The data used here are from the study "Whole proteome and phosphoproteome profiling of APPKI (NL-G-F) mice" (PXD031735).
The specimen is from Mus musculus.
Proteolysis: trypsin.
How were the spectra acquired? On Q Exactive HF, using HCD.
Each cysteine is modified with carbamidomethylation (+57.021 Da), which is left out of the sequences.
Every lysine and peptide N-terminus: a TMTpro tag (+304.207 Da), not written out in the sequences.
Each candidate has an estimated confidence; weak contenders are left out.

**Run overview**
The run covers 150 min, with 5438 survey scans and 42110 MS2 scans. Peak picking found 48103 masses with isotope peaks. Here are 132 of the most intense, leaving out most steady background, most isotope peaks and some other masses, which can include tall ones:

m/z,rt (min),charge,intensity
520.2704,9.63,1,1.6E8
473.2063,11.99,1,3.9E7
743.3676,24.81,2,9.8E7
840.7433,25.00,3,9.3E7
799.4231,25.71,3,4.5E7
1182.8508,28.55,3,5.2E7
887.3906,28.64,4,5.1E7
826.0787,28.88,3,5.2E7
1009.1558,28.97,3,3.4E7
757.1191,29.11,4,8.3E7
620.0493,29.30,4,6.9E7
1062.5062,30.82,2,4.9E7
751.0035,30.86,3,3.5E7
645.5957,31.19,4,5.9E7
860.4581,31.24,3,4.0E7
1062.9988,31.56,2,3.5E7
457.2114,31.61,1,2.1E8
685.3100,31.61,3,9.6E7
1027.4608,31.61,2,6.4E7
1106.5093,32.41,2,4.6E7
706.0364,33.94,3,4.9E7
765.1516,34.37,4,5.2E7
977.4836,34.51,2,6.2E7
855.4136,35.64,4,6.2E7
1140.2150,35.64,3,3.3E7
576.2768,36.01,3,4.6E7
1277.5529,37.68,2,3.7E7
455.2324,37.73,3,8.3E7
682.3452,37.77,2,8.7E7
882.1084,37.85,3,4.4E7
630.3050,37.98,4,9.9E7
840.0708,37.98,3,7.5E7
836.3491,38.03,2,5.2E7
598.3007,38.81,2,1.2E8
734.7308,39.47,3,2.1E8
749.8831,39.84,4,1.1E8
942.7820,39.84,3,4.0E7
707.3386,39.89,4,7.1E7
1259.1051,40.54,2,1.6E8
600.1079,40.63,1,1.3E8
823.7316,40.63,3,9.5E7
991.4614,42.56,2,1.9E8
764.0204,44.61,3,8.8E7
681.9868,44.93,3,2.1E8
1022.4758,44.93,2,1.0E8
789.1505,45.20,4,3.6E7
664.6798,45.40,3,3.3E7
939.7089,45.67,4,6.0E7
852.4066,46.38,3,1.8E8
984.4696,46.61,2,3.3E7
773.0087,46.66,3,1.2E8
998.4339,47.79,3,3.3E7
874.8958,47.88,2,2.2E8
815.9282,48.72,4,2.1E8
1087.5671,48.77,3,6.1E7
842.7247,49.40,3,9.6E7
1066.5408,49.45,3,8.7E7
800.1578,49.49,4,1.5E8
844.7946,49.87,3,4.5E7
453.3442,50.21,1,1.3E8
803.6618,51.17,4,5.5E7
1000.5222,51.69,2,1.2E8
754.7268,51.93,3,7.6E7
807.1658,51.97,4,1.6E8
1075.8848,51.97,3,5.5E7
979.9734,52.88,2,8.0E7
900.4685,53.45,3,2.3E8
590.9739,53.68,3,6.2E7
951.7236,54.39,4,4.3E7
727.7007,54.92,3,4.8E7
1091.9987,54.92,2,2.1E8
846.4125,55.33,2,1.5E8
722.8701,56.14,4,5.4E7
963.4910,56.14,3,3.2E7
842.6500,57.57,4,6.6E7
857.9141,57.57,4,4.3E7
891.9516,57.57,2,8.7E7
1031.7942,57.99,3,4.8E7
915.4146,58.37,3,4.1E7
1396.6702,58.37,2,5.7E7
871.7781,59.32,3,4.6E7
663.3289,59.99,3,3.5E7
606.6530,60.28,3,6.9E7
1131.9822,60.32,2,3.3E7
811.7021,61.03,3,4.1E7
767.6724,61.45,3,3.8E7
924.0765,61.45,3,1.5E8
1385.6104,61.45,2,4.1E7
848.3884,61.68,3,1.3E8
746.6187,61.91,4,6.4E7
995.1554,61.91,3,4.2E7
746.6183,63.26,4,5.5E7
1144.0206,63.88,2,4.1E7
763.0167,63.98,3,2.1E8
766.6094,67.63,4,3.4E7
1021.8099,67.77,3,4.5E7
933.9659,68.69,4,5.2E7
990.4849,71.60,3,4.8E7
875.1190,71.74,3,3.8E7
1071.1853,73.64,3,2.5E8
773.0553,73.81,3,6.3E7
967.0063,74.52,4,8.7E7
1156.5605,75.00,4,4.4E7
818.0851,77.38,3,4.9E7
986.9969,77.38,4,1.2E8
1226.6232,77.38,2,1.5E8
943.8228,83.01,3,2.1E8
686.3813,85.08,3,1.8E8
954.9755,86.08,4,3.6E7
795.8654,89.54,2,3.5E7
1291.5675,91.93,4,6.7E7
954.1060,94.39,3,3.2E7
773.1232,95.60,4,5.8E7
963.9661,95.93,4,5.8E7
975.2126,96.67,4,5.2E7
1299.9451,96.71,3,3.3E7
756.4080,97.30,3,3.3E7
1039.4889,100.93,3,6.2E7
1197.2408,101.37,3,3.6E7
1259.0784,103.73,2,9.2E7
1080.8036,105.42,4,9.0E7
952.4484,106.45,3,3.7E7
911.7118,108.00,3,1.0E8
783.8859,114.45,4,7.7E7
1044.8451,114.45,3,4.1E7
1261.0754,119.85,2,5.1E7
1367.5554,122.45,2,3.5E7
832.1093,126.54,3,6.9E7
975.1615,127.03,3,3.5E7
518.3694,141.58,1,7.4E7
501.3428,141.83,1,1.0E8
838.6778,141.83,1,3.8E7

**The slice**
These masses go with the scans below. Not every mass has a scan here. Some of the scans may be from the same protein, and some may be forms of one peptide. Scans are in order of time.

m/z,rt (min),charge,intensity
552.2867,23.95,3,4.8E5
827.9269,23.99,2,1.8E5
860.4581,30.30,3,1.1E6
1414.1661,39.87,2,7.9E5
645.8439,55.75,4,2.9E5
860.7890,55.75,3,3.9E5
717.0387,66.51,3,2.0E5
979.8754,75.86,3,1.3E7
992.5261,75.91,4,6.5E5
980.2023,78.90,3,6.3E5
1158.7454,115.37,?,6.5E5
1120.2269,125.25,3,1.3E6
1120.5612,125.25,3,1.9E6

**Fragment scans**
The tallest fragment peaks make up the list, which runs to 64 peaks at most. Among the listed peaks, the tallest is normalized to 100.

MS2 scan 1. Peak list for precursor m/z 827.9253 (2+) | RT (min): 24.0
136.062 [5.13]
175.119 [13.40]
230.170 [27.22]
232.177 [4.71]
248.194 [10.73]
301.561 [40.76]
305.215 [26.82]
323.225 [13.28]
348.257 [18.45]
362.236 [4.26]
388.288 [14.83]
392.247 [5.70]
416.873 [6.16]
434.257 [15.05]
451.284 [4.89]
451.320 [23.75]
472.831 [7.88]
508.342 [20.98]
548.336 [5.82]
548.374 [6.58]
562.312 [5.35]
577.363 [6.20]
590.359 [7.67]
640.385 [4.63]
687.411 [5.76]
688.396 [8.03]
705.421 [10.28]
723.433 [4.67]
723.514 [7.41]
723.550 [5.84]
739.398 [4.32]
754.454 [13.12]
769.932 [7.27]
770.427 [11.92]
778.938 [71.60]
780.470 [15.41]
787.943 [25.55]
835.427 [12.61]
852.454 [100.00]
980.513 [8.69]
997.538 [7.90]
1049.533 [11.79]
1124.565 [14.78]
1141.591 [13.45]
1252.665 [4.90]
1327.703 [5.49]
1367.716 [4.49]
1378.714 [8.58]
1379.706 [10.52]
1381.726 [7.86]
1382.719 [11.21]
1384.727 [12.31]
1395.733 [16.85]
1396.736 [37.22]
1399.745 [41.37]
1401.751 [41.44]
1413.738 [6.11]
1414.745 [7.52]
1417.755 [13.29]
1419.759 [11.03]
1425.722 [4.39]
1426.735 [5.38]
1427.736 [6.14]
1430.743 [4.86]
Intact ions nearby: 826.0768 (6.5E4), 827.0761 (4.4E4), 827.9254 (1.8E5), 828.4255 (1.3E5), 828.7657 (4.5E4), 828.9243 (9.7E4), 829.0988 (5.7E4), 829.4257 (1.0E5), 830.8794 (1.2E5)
Possible identities:
1. ERFDQS(ph)GK, firm
Explained peaks:
y1+ +K	451.32
y2+ +G	508.34
b1+ +E	434.26
b2+ +R	590.36
b4+ +FD	852.45
b5+ +Q	980.51
y3-H3PO4+	577.36
y4-H3PO4+	705.42
y7-H3PO4++	562.31
b4-NH3+	835.43
b6-H3PO4+	1049.53
prec-H3PO4++	778.94
tag ion	305.22

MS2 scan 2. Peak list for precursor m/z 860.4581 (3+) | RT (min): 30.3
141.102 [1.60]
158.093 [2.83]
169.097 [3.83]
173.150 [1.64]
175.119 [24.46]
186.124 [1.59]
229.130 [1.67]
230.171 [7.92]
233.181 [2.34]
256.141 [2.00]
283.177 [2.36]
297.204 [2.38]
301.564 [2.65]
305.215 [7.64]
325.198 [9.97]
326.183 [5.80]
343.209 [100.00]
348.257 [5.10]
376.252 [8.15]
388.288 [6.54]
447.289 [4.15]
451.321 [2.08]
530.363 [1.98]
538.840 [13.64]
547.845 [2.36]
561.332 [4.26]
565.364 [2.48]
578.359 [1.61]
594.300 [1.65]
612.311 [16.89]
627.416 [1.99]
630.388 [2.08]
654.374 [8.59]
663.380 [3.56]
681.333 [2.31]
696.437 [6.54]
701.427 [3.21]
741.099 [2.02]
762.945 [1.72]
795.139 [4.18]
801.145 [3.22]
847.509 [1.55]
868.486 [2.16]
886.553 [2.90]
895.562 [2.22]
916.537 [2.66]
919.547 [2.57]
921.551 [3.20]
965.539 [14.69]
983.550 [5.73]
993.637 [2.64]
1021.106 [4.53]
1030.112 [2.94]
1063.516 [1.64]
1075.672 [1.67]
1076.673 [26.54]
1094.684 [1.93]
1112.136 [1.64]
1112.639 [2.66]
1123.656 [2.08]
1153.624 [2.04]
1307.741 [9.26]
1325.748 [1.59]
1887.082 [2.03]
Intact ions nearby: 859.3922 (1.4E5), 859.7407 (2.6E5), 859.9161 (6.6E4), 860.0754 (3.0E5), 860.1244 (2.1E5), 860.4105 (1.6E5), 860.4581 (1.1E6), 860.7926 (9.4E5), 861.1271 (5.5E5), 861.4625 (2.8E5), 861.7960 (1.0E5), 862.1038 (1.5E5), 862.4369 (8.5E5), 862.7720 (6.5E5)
Possible identities:
1. AANKT(ph)PPKS(ph)PGDPAR, firm
Explained peaks:
y1+ +R	175.12
y3+ +PA	343.21
y6+ +PGD	612.31
b1+ +A	376.25
b2+ +A	447.29
b3+ +N	561.33
b4+ +K	993.64
y1-NH3+	158.09
y2-NH3+	229.13
y3-H2O+	325.20
y3-NH3+	326.18
y6-H2O+	594.30
y7-H3PO4+	681.33
y10-H3PO4+	1307.74
y10-H3PO4++	654.37
b5-H3PO4+	1076.67
b5-H3PO4++	538.84
a1+	348.26
int. PA-CO	141.10
int. PA	169.10
int. PK	530.36
int. PPK	627.42
tag ion	305.22

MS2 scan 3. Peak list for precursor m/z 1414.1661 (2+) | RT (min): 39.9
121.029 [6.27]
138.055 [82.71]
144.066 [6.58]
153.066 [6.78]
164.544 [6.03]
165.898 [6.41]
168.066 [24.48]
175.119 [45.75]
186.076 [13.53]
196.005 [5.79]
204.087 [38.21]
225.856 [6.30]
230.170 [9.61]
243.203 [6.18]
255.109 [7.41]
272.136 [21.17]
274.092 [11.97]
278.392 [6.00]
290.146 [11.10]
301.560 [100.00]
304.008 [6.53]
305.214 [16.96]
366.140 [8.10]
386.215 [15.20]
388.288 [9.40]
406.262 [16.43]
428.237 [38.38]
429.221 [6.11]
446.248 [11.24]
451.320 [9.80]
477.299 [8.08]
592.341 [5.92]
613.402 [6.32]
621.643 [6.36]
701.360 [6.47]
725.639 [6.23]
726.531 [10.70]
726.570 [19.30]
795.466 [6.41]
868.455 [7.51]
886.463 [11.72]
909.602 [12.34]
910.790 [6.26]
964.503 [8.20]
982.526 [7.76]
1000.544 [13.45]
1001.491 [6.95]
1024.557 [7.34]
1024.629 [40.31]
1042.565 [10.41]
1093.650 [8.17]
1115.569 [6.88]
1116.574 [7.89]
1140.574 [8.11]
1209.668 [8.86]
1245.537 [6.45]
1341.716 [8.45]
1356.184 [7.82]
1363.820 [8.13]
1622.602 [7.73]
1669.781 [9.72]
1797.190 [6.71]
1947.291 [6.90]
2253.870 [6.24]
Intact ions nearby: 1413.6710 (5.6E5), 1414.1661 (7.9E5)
Possible identities:
1. TAKDSDDDDDVTVT(ph)VDRDR at M+1, tentative
2. TAKDSDDDDDVT(ph)VTVDRDR at M+1, speculative
The fragments leave the site open.
Explained peaks under the best match:
y1+ +R	175.12
y2+ +D	290.15
y3+ +R	446.25
b1+ +T	406.26
b2+ +A	477.30
b3+ +K	909.60
b4+ +D	1024.63
b7+ +SDD	1341.72
y2-H2O+	272.14
y3-H2O+	428.24
y3-NH3+	429.22
y9-H3PO4+	1042.57
b5-H2O+	1093.65
b6-NH3+	1209.67
b10-NH3+	1669.78
tag ion	305.21

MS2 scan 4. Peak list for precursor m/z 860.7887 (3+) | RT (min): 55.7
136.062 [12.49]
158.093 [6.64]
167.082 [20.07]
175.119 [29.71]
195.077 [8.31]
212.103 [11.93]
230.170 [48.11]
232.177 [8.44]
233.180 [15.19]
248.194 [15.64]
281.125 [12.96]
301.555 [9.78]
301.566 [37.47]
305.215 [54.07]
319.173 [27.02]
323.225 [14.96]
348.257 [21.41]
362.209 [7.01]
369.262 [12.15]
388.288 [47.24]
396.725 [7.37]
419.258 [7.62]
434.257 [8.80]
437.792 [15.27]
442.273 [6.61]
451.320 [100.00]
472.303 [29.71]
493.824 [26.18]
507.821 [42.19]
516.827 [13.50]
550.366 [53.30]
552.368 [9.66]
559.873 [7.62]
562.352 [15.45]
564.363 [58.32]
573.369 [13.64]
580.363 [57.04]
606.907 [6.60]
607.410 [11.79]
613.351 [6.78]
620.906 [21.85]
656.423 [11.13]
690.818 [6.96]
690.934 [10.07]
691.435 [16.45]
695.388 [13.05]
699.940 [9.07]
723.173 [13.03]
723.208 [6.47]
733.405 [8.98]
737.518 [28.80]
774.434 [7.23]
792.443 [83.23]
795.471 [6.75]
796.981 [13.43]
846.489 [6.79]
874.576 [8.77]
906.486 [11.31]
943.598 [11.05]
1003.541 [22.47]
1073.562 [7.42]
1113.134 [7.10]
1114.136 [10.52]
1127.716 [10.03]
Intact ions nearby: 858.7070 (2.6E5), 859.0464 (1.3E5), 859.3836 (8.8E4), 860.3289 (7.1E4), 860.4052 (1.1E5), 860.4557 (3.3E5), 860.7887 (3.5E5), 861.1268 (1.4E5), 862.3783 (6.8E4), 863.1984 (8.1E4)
Possible identities:
1. KHS(ph)AILAS(ph)PNPDEK at M+1, firm
Explained peaks:
y1+ +K	451.32
y2+ +E	580.36
y3+ +D	695.39
y4+ +P	792.44
y4++	396.73
y5+ +N	906.49
y6+ +P	1003.54
b1+ +K	737.52
b1++	369.26
b2+ +H	874.58
b2++	437.79
b5++ +S(ph)AI	613.35
y2-H2O+	562.35
y4-H2O+	774.43
b3-H3PO4+	943.60
b3-H3PO4++	472.30
b4-H3PO4++	507.82
b5-H3PO4+	1127.72
b5-H3PO4++	564.36
b6-H3PO4++	620.91
b7-H3PO4++	656.42
int. PN	212.10
tag ion	305.22

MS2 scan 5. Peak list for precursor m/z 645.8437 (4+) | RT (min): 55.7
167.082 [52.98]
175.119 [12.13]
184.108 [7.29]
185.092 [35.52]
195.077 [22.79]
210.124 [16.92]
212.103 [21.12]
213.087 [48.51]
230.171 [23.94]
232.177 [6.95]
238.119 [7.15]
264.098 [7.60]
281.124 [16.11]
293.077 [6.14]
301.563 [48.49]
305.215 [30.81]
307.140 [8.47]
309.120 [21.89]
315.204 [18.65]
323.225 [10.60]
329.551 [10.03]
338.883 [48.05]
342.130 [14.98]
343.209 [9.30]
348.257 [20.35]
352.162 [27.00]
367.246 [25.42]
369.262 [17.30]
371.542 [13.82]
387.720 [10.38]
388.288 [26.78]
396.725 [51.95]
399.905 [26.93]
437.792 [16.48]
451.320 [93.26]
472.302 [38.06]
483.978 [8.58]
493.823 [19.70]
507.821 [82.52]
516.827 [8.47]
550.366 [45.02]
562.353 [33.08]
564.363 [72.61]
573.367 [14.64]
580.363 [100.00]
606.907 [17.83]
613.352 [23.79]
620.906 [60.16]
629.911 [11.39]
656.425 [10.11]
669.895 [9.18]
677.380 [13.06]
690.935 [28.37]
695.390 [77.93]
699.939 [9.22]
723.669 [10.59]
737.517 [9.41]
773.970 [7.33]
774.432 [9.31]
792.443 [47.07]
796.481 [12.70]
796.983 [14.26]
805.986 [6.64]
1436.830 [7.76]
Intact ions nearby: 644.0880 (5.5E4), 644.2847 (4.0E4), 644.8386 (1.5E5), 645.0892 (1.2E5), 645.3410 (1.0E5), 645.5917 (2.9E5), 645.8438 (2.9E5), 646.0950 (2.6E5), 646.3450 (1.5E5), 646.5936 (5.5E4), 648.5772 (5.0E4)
Possible identities:
1. KHS(ph)AILAS(ph)PNPDEK at M+1, firm
Explained peaks:
y1+ +K	451.32
y2+ +E	580.36
y3+ +D	695.39
y4+ +P	792.44
y4++	396.73
b1+ +K	737.52
b1++	369.26
b2++ +H	437.79
b4+++ +S(ph)A	371.54
b5++ +I	613.35
b6++ +L	669.90
y2-H2O+	562.35
y3-H2O+	677.38
y4-H2O+	774.43
y4-H2O++	387.72
b3-H3PO4++	472.30
b4-H3PO4++	507.82
b5-H3PO4++	564.36
b6-H3PO4++	620.91
b7-H3PO4++	656.43
int. PN-CO	184.11
int. PD-CO	185.09
int. PN	212.10
int. PD	213.09
int. PDE	342.13
tag ion	305.22

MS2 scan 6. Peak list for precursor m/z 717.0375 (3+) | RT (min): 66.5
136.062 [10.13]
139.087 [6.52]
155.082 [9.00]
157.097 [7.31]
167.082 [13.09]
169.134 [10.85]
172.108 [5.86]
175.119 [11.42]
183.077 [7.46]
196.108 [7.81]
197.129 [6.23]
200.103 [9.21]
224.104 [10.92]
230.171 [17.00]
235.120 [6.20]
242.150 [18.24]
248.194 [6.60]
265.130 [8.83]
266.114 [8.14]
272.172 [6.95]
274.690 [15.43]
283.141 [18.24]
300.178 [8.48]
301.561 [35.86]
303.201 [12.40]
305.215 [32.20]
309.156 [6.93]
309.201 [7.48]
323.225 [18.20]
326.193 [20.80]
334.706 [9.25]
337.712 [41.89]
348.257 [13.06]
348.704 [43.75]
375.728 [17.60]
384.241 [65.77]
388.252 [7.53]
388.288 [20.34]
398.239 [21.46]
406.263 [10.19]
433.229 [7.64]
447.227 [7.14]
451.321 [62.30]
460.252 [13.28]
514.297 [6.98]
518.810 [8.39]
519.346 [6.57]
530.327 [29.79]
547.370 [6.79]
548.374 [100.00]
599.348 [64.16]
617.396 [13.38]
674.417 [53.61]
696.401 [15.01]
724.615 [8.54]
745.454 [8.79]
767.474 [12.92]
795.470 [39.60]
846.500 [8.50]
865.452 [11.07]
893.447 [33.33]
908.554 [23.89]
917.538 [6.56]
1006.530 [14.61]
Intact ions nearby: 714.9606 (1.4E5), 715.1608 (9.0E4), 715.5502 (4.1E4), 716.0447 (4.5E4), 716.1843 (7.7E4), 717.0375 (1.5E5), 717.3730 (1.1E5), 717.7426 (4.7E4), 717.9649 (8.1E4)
Possible identities: no reliable match

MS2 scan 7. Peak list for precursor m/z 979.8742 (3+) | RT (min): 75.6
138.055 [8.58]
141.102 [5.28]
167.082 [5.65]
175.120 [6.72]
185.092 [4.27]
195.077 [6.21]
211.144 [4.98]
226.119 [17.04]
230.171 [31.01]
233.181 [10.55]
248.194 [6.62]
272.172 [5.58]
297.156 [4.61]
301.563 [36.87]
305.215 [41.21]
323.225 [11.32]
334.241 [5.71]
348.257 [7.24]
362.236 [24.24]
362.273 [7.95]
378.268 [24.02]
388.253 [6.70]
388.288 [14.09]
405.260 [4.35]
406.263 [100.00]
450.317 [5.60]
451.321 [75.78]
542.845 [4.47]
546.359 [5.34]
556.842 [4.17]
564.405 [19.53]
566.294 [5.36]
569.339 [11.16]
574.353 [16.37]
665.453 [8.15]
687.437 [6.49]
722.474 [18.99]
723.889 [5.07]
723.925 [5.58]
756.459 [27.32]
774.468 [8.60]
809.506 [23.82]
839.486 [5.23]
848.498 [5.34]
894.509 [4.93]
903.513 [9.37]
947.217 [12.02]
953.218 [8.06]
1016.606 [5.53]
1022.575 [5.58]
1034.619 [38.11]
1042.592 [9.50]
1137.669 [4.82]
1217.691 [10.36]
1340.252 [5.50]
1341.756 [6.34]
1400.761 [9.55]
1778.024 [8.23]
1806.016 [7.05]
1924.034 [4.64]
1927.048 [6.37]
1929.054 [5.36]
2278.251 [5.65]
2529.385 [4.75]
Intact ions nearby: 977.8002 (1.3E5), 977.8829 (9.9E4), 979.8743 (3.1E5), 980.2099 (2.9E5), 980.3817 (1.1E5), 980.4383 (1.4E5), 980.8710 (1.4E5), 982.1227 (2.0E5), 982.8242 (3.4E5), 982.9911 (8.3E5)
Possible identities:
1. TPALS(ph)PQRPLTTQQPQSGTLK, firm
Explained peaks:
y1+ +K	451.32
y2+ +L	564.41
y3+ +T	665.45
y4+ +G	722.47
y5+ +S	809.51
y5++	405.26
y7+ +PQ	1034.62
y16++	1042.59
b1+ +T	406.26
b3+ +PA	574.35
b4+ +L	687.44
y7-H2O+	1016.61
y20-H3PO4++	1217.69
b5-H3PO4+	756.46
b8-H3PO4+	1137.67
b8-H3PO4++	569.34
b13-H3PO4++	839.49
b14-H3PO4+	1806.02
b14-H3PO4++	903.51
a1+	378.27
a3+	546.36
prec-H3PO4+++	947.22
int. PL	211.14
int. PQ	226.12
tag ion	305.22

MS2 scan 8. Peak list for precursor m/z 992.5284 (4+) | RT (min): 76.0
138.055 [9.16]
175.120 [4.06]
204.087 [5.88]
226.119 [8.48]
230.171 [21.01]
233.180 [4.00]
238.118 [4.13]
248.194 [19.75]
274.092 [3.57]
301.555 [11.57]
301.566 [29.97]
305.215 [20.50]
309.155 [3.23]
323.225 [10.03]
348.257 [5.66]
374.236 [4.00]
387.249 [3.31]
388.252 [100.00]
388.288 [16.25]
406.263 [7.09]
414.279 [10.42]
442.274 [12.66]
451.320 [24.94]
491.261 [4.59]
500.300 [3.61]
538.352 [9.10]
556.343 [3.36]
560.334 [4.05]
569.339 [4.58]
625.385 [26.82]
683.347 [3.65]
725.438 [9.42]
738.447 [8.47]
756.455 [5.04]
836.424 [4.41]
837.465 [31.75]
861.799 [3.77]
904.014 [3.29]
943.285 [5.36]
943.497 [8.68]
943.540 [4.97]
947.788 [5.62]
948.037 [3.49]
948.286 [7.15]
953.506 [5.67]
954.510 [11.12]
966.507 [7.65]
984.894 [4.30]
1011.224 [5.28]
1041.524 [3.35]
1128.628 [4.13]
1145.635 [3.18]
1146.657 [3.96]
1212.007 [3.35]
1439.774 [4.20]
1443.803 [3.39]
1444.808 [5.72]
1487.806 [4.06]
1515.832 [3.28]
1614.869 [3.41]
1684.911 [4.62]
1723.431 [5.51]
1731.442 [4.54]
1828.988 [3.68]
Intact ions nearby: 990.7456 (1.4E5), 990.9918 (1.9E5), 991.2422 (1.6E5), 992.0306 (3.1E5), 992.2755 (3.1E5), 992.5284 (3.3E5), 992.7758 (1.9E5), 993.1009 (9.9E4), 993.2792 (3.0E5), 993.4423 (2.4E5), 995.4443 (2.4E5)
Possible identities:
1. T(ph)PALS(ph)PQRPLTTQQPQSGTLKEPDSSK at M+2, speculative
2. T(ph)PALSPQRPLT(ph)TQQPQSGTLKEPDSSK at M+2, speculative
3. T(ph)PALSPQRPLTT(ph)QQPQSGTLKEPDSSK at M+2, speculative
4. TPALS(ph)PQRPLT(ph)TQQPQSGTLKEPDSSK at M+2, speculative
The fragments leave the site open.
Explained peaks under the best match:
y1+ +K	451.32
y2+ +S	538.35
y3+ +S	625.39
y5+ +PD	837.47
y6+ +E	966.51
y8++ +LK	756.46
y22+++	1011.22
b3-H3PO4+	556.34
b5-H3PO4+	836.42
b14-H3PO4++	943.50
b22-H3PO4++	1515.83
tag ion	305.22

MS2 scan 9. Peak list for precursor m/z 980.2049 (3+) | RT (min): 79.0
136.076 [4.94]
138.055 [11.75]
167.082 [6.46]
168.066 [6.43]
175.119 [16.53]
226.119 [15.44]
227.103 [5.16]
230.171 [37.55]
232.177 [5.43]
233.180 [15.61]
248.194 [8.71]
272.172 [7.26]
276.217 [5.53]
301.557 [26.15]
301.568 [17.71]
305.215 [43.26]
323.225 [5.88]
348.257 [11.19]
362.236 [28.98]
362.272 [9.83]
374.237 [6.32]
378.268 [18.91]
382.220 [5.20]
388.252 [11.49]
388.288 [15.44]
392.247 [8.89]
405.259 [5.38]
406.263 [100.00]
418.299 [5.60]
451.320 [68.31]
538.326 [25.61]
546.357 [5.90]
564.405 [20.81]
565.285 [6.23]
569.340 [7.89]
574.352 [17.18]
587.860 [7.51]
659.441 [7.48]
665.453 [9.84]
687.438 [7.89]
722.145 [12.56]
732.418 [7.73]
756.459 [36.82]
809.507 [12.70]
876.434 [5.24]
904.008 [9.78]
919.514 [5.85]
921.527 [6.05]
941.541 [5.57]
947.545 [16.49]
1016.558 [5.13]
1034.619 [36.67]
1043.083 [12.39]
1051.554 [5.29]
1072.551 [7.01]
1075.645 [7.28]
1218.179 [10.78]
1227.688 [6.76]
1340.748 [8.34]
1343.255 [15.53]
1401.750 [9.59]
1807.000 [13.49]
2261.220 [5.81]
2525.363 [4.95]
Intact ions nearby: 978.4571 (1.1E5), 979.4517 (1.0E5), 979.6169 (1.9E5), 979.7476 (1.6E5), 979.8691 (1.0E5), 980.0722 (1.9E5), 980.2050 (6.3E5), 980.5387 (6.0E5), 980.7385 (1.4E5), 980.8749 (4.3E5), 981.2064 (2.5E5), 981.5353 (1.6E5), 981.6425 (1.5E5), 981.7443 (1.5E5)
Possible identities:
1. TPALS(ph)PQRPLTTQQPQSGTLK at M+1, tentative
2. TPALSPQRPLT(ph)TQQ(deam)PQSGTLK, speculative
3. TPALSPQRPLT(ph)TQ(deam)QPQSGTLK, speculative
Explained peaks under the best match:
y1+ +K	451.32
y2+ +L	564.41
y3+ +T	665.45
y5+ +SG	809.51
y5++	405.26
y7+ +PQ	1034.62
b1+ +T	406.26
b3+ +PA	574.35
b4+ +L	687.44
y14-NH3++	921.53
b5-H3PO4+	756.46
b8-H3PO4++	569.34
a1+	378.27
a3+	546.36
a4+	659.44
int. PQR	382.22
tag ion	305.22

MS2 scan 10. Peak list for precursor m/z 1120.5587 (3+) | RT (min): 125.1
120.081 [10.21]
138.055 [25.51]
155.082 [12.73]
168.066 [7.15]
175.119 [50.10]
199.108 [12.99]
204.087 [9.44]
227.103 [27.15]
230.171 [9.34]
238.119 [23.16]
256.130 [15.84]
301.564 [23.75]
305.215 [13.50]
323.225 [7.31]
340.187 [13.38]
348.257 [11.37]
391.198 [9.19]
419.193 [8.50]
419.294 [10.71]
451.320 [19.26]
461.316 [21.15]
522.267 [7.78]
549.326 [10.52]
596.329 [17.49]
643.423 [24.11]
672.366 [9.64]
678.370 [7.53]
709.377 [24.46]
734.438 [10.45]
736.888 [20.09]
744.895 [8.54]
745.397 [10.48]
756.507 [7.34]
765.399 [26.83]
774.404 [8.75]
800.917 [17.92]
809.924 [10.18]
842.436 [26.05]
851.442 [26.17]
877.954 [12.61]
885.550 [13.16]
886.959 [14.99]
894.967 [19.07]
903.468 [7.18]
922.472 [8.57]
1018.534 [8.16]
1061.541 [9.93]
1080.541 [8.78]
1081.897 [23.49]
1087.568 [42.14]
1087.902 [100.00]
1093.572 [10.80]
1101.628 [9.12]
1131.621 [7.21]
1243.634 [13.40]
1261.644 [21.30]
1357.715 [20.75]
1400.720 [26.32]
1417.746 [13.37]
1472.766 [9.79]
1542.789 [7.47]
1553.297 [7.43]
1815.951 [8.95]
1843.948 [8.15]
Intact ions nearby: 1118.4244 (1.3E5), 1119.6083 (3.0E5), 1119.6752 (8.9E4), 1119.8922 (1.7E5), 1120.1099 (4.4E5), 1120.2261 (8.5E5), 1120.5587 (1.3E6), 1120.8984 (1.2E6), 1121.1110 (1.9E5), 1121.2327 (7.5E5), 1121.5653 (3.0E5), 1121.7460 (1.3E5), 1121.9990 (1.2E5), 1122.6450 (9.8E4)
Possible identities:
1. RLS(ph)LESEGANEGATAAPELSALEEAFRR at M+1, good
Explained peaks:
y1+ +R	175.12
y4+ +AFR	549.33
y5+ +E	678.37
y10++	596.33
y12+ +PE	1417.75
y12++	709.38
y13++ +A	744.90
y17++	894.97
y21++	1080.54
b1+ +R	461.32
y7-NH3+	903.47
y9-NH3+	1061.54
y12-NH3+	1400.72
y14-NH3+	1542.79
b3-H3PO4+	643.42
b4-H3PO4+	756.51
b5-H3PO4+	885.55
b7-H3PO4+	1101.63
b10-H3PO4++	672.37
b11-H3PO4+	1472.77
b11-H3PO4++	736.89
b12-H3PO4++	765.40
b13-H3PO4++	800.92
b14-H3PO4++	851.44
b15-H3PO4++	886.96
b16-H3PO4+	1843.95
b16-H3PO4++	922.47
prec-H3PO4+++	1087.57
int. PE-CO	199.11
int. PE	227.10
int. PEL	340.19
imm(F)	120.08
tag ion	305.22
y13++ isotope	745.40
prec-H3PO4+++ isotope	1087.90

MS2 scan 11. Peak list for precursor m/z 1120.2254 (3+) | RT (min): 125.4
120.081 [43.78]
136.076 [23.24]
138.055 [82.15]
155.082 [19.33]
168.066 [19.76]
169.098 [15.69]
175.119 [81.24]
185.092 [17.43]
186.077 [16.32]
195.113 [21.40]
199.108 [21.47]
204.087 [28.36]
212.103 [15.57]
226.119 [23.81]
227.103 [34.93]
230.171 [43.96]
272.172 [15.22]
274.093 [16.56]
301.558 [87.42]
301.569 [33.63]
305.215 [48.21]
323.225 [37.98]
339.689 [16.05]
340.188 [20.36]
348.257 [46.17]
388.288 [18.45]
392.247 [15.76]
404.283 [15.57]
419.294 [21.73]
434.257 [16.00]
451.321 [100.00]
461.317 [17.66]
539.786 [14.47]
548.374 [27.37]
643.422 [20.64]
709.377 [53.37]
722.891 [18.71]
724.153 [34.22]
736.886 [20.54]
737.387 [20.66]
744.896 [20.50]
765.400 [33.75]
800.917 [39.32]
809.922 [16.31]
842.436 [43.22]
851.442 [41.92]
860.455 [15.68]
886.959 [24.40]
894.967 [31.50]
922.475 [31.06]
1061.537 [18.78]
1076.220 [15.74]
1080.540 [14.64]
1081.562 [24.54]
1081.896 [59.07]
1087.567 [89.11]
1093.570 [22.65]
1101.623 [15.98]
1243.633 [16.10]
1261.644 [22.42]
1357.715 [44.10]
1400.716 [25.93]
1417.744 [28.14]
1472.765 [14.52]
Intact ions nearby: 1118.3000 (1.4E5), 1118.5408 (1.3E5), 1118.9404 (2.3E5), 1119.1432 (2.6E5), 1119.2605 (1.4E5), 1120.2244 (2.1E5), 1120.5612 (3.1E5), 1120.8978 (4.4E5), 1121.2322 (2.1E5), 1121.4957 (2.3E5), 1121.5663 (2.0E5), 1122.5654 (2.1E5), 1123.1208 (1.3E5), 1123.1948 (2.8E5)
Possible identities:
1. RLS(ph)LESEGANEGATAAPELSALEEAFRR, fair
2. RLSLES(ph)EGANEGATAAPELSALEEAFRR, speculative
The fragments leave the site open.
Explained peaks under the best match:
y1+ +R	175.12
y5++	339.69
y9++	539.79
y12+ +PEL	1417.74
y12++	709.38
y13++ +A	744.90
y17++	894.97
y21++	1080.54
b1+ +R	461.32
y9-NH3+	1061.54
y12-NH3+	1400.72
b3-H3PO4+	643.42
b7-H3PO4+	1101.62
b11-H3PO4+	1472.77
b11-H3PO4++	736.89
b12-H3PO4++	765.40
b13-H3PO4++	800.92
b14-H3PO4++	851.44
b15-H3PO4++	886.96
b16-H3PO4++	922.48
prec-H3PO4+++	1087.57
int. PEL	340.19
imm(F)	120.08
tag ion	305.22
b11-H3PO4++ isotope	737.39

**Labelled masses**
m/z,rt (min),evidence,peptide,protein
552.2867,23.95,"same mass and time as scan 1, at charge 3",ERFDQS(ph)GK,Tppp
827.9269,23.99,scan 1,ERFDQS(ph)GK,Tppp
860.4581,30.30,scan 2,AANKT(ph)PPKS(ph)PGDPAR,Tppp
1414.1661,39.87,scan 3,TAKDSDDDDDVTVT(ph)VDRDR at M+1 (site uncertain),Stx1a
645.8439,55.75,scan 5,KHS(ph)AILAS(ph)PNPDEK at M+1,Stx1a
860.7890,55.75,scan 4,KHS(ph)AILAS(ph)PNPDEK at M+1,Stx1a
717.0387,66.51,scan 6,no label,-
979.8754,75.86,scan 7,TPALS(ph)PQRPLTTQQPQSGTLK,Syn2
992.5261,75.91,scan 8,T(ph)PALS(ph)PQRPLTTQQPQSGTLKEPDSSK at M+2 (only a guess),"Syn2, if the peptide is right"
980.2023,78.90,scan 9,TPALS(ph)PQRPLTTQQPQSGTLK at M+1 (modification uncertain),Syn2
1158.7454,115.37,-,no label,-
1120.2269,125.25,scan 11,RLS(ph)LESEGANEGATAAPELSALEEAFRR (site uncertain),Tppp
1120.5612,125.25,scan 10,RLS(ph)LESEGANEGATAAPELSALEEAFRR at M+1,Tppp

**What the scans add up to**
- Scans 1, 2, 10 and 11: 3 peptides of Tubulin polymerization-promoting protein (Tppp, Q7TQD2). These scans cover residues 11-25, 29-56 and 177-184 of its 218 residues.
- Scans 3, 4 and 5: 2 peptides of Syntaxin-1A (Stx1a, O35526). These scans cover residues 10-28 and 57-70 of its 288 residues.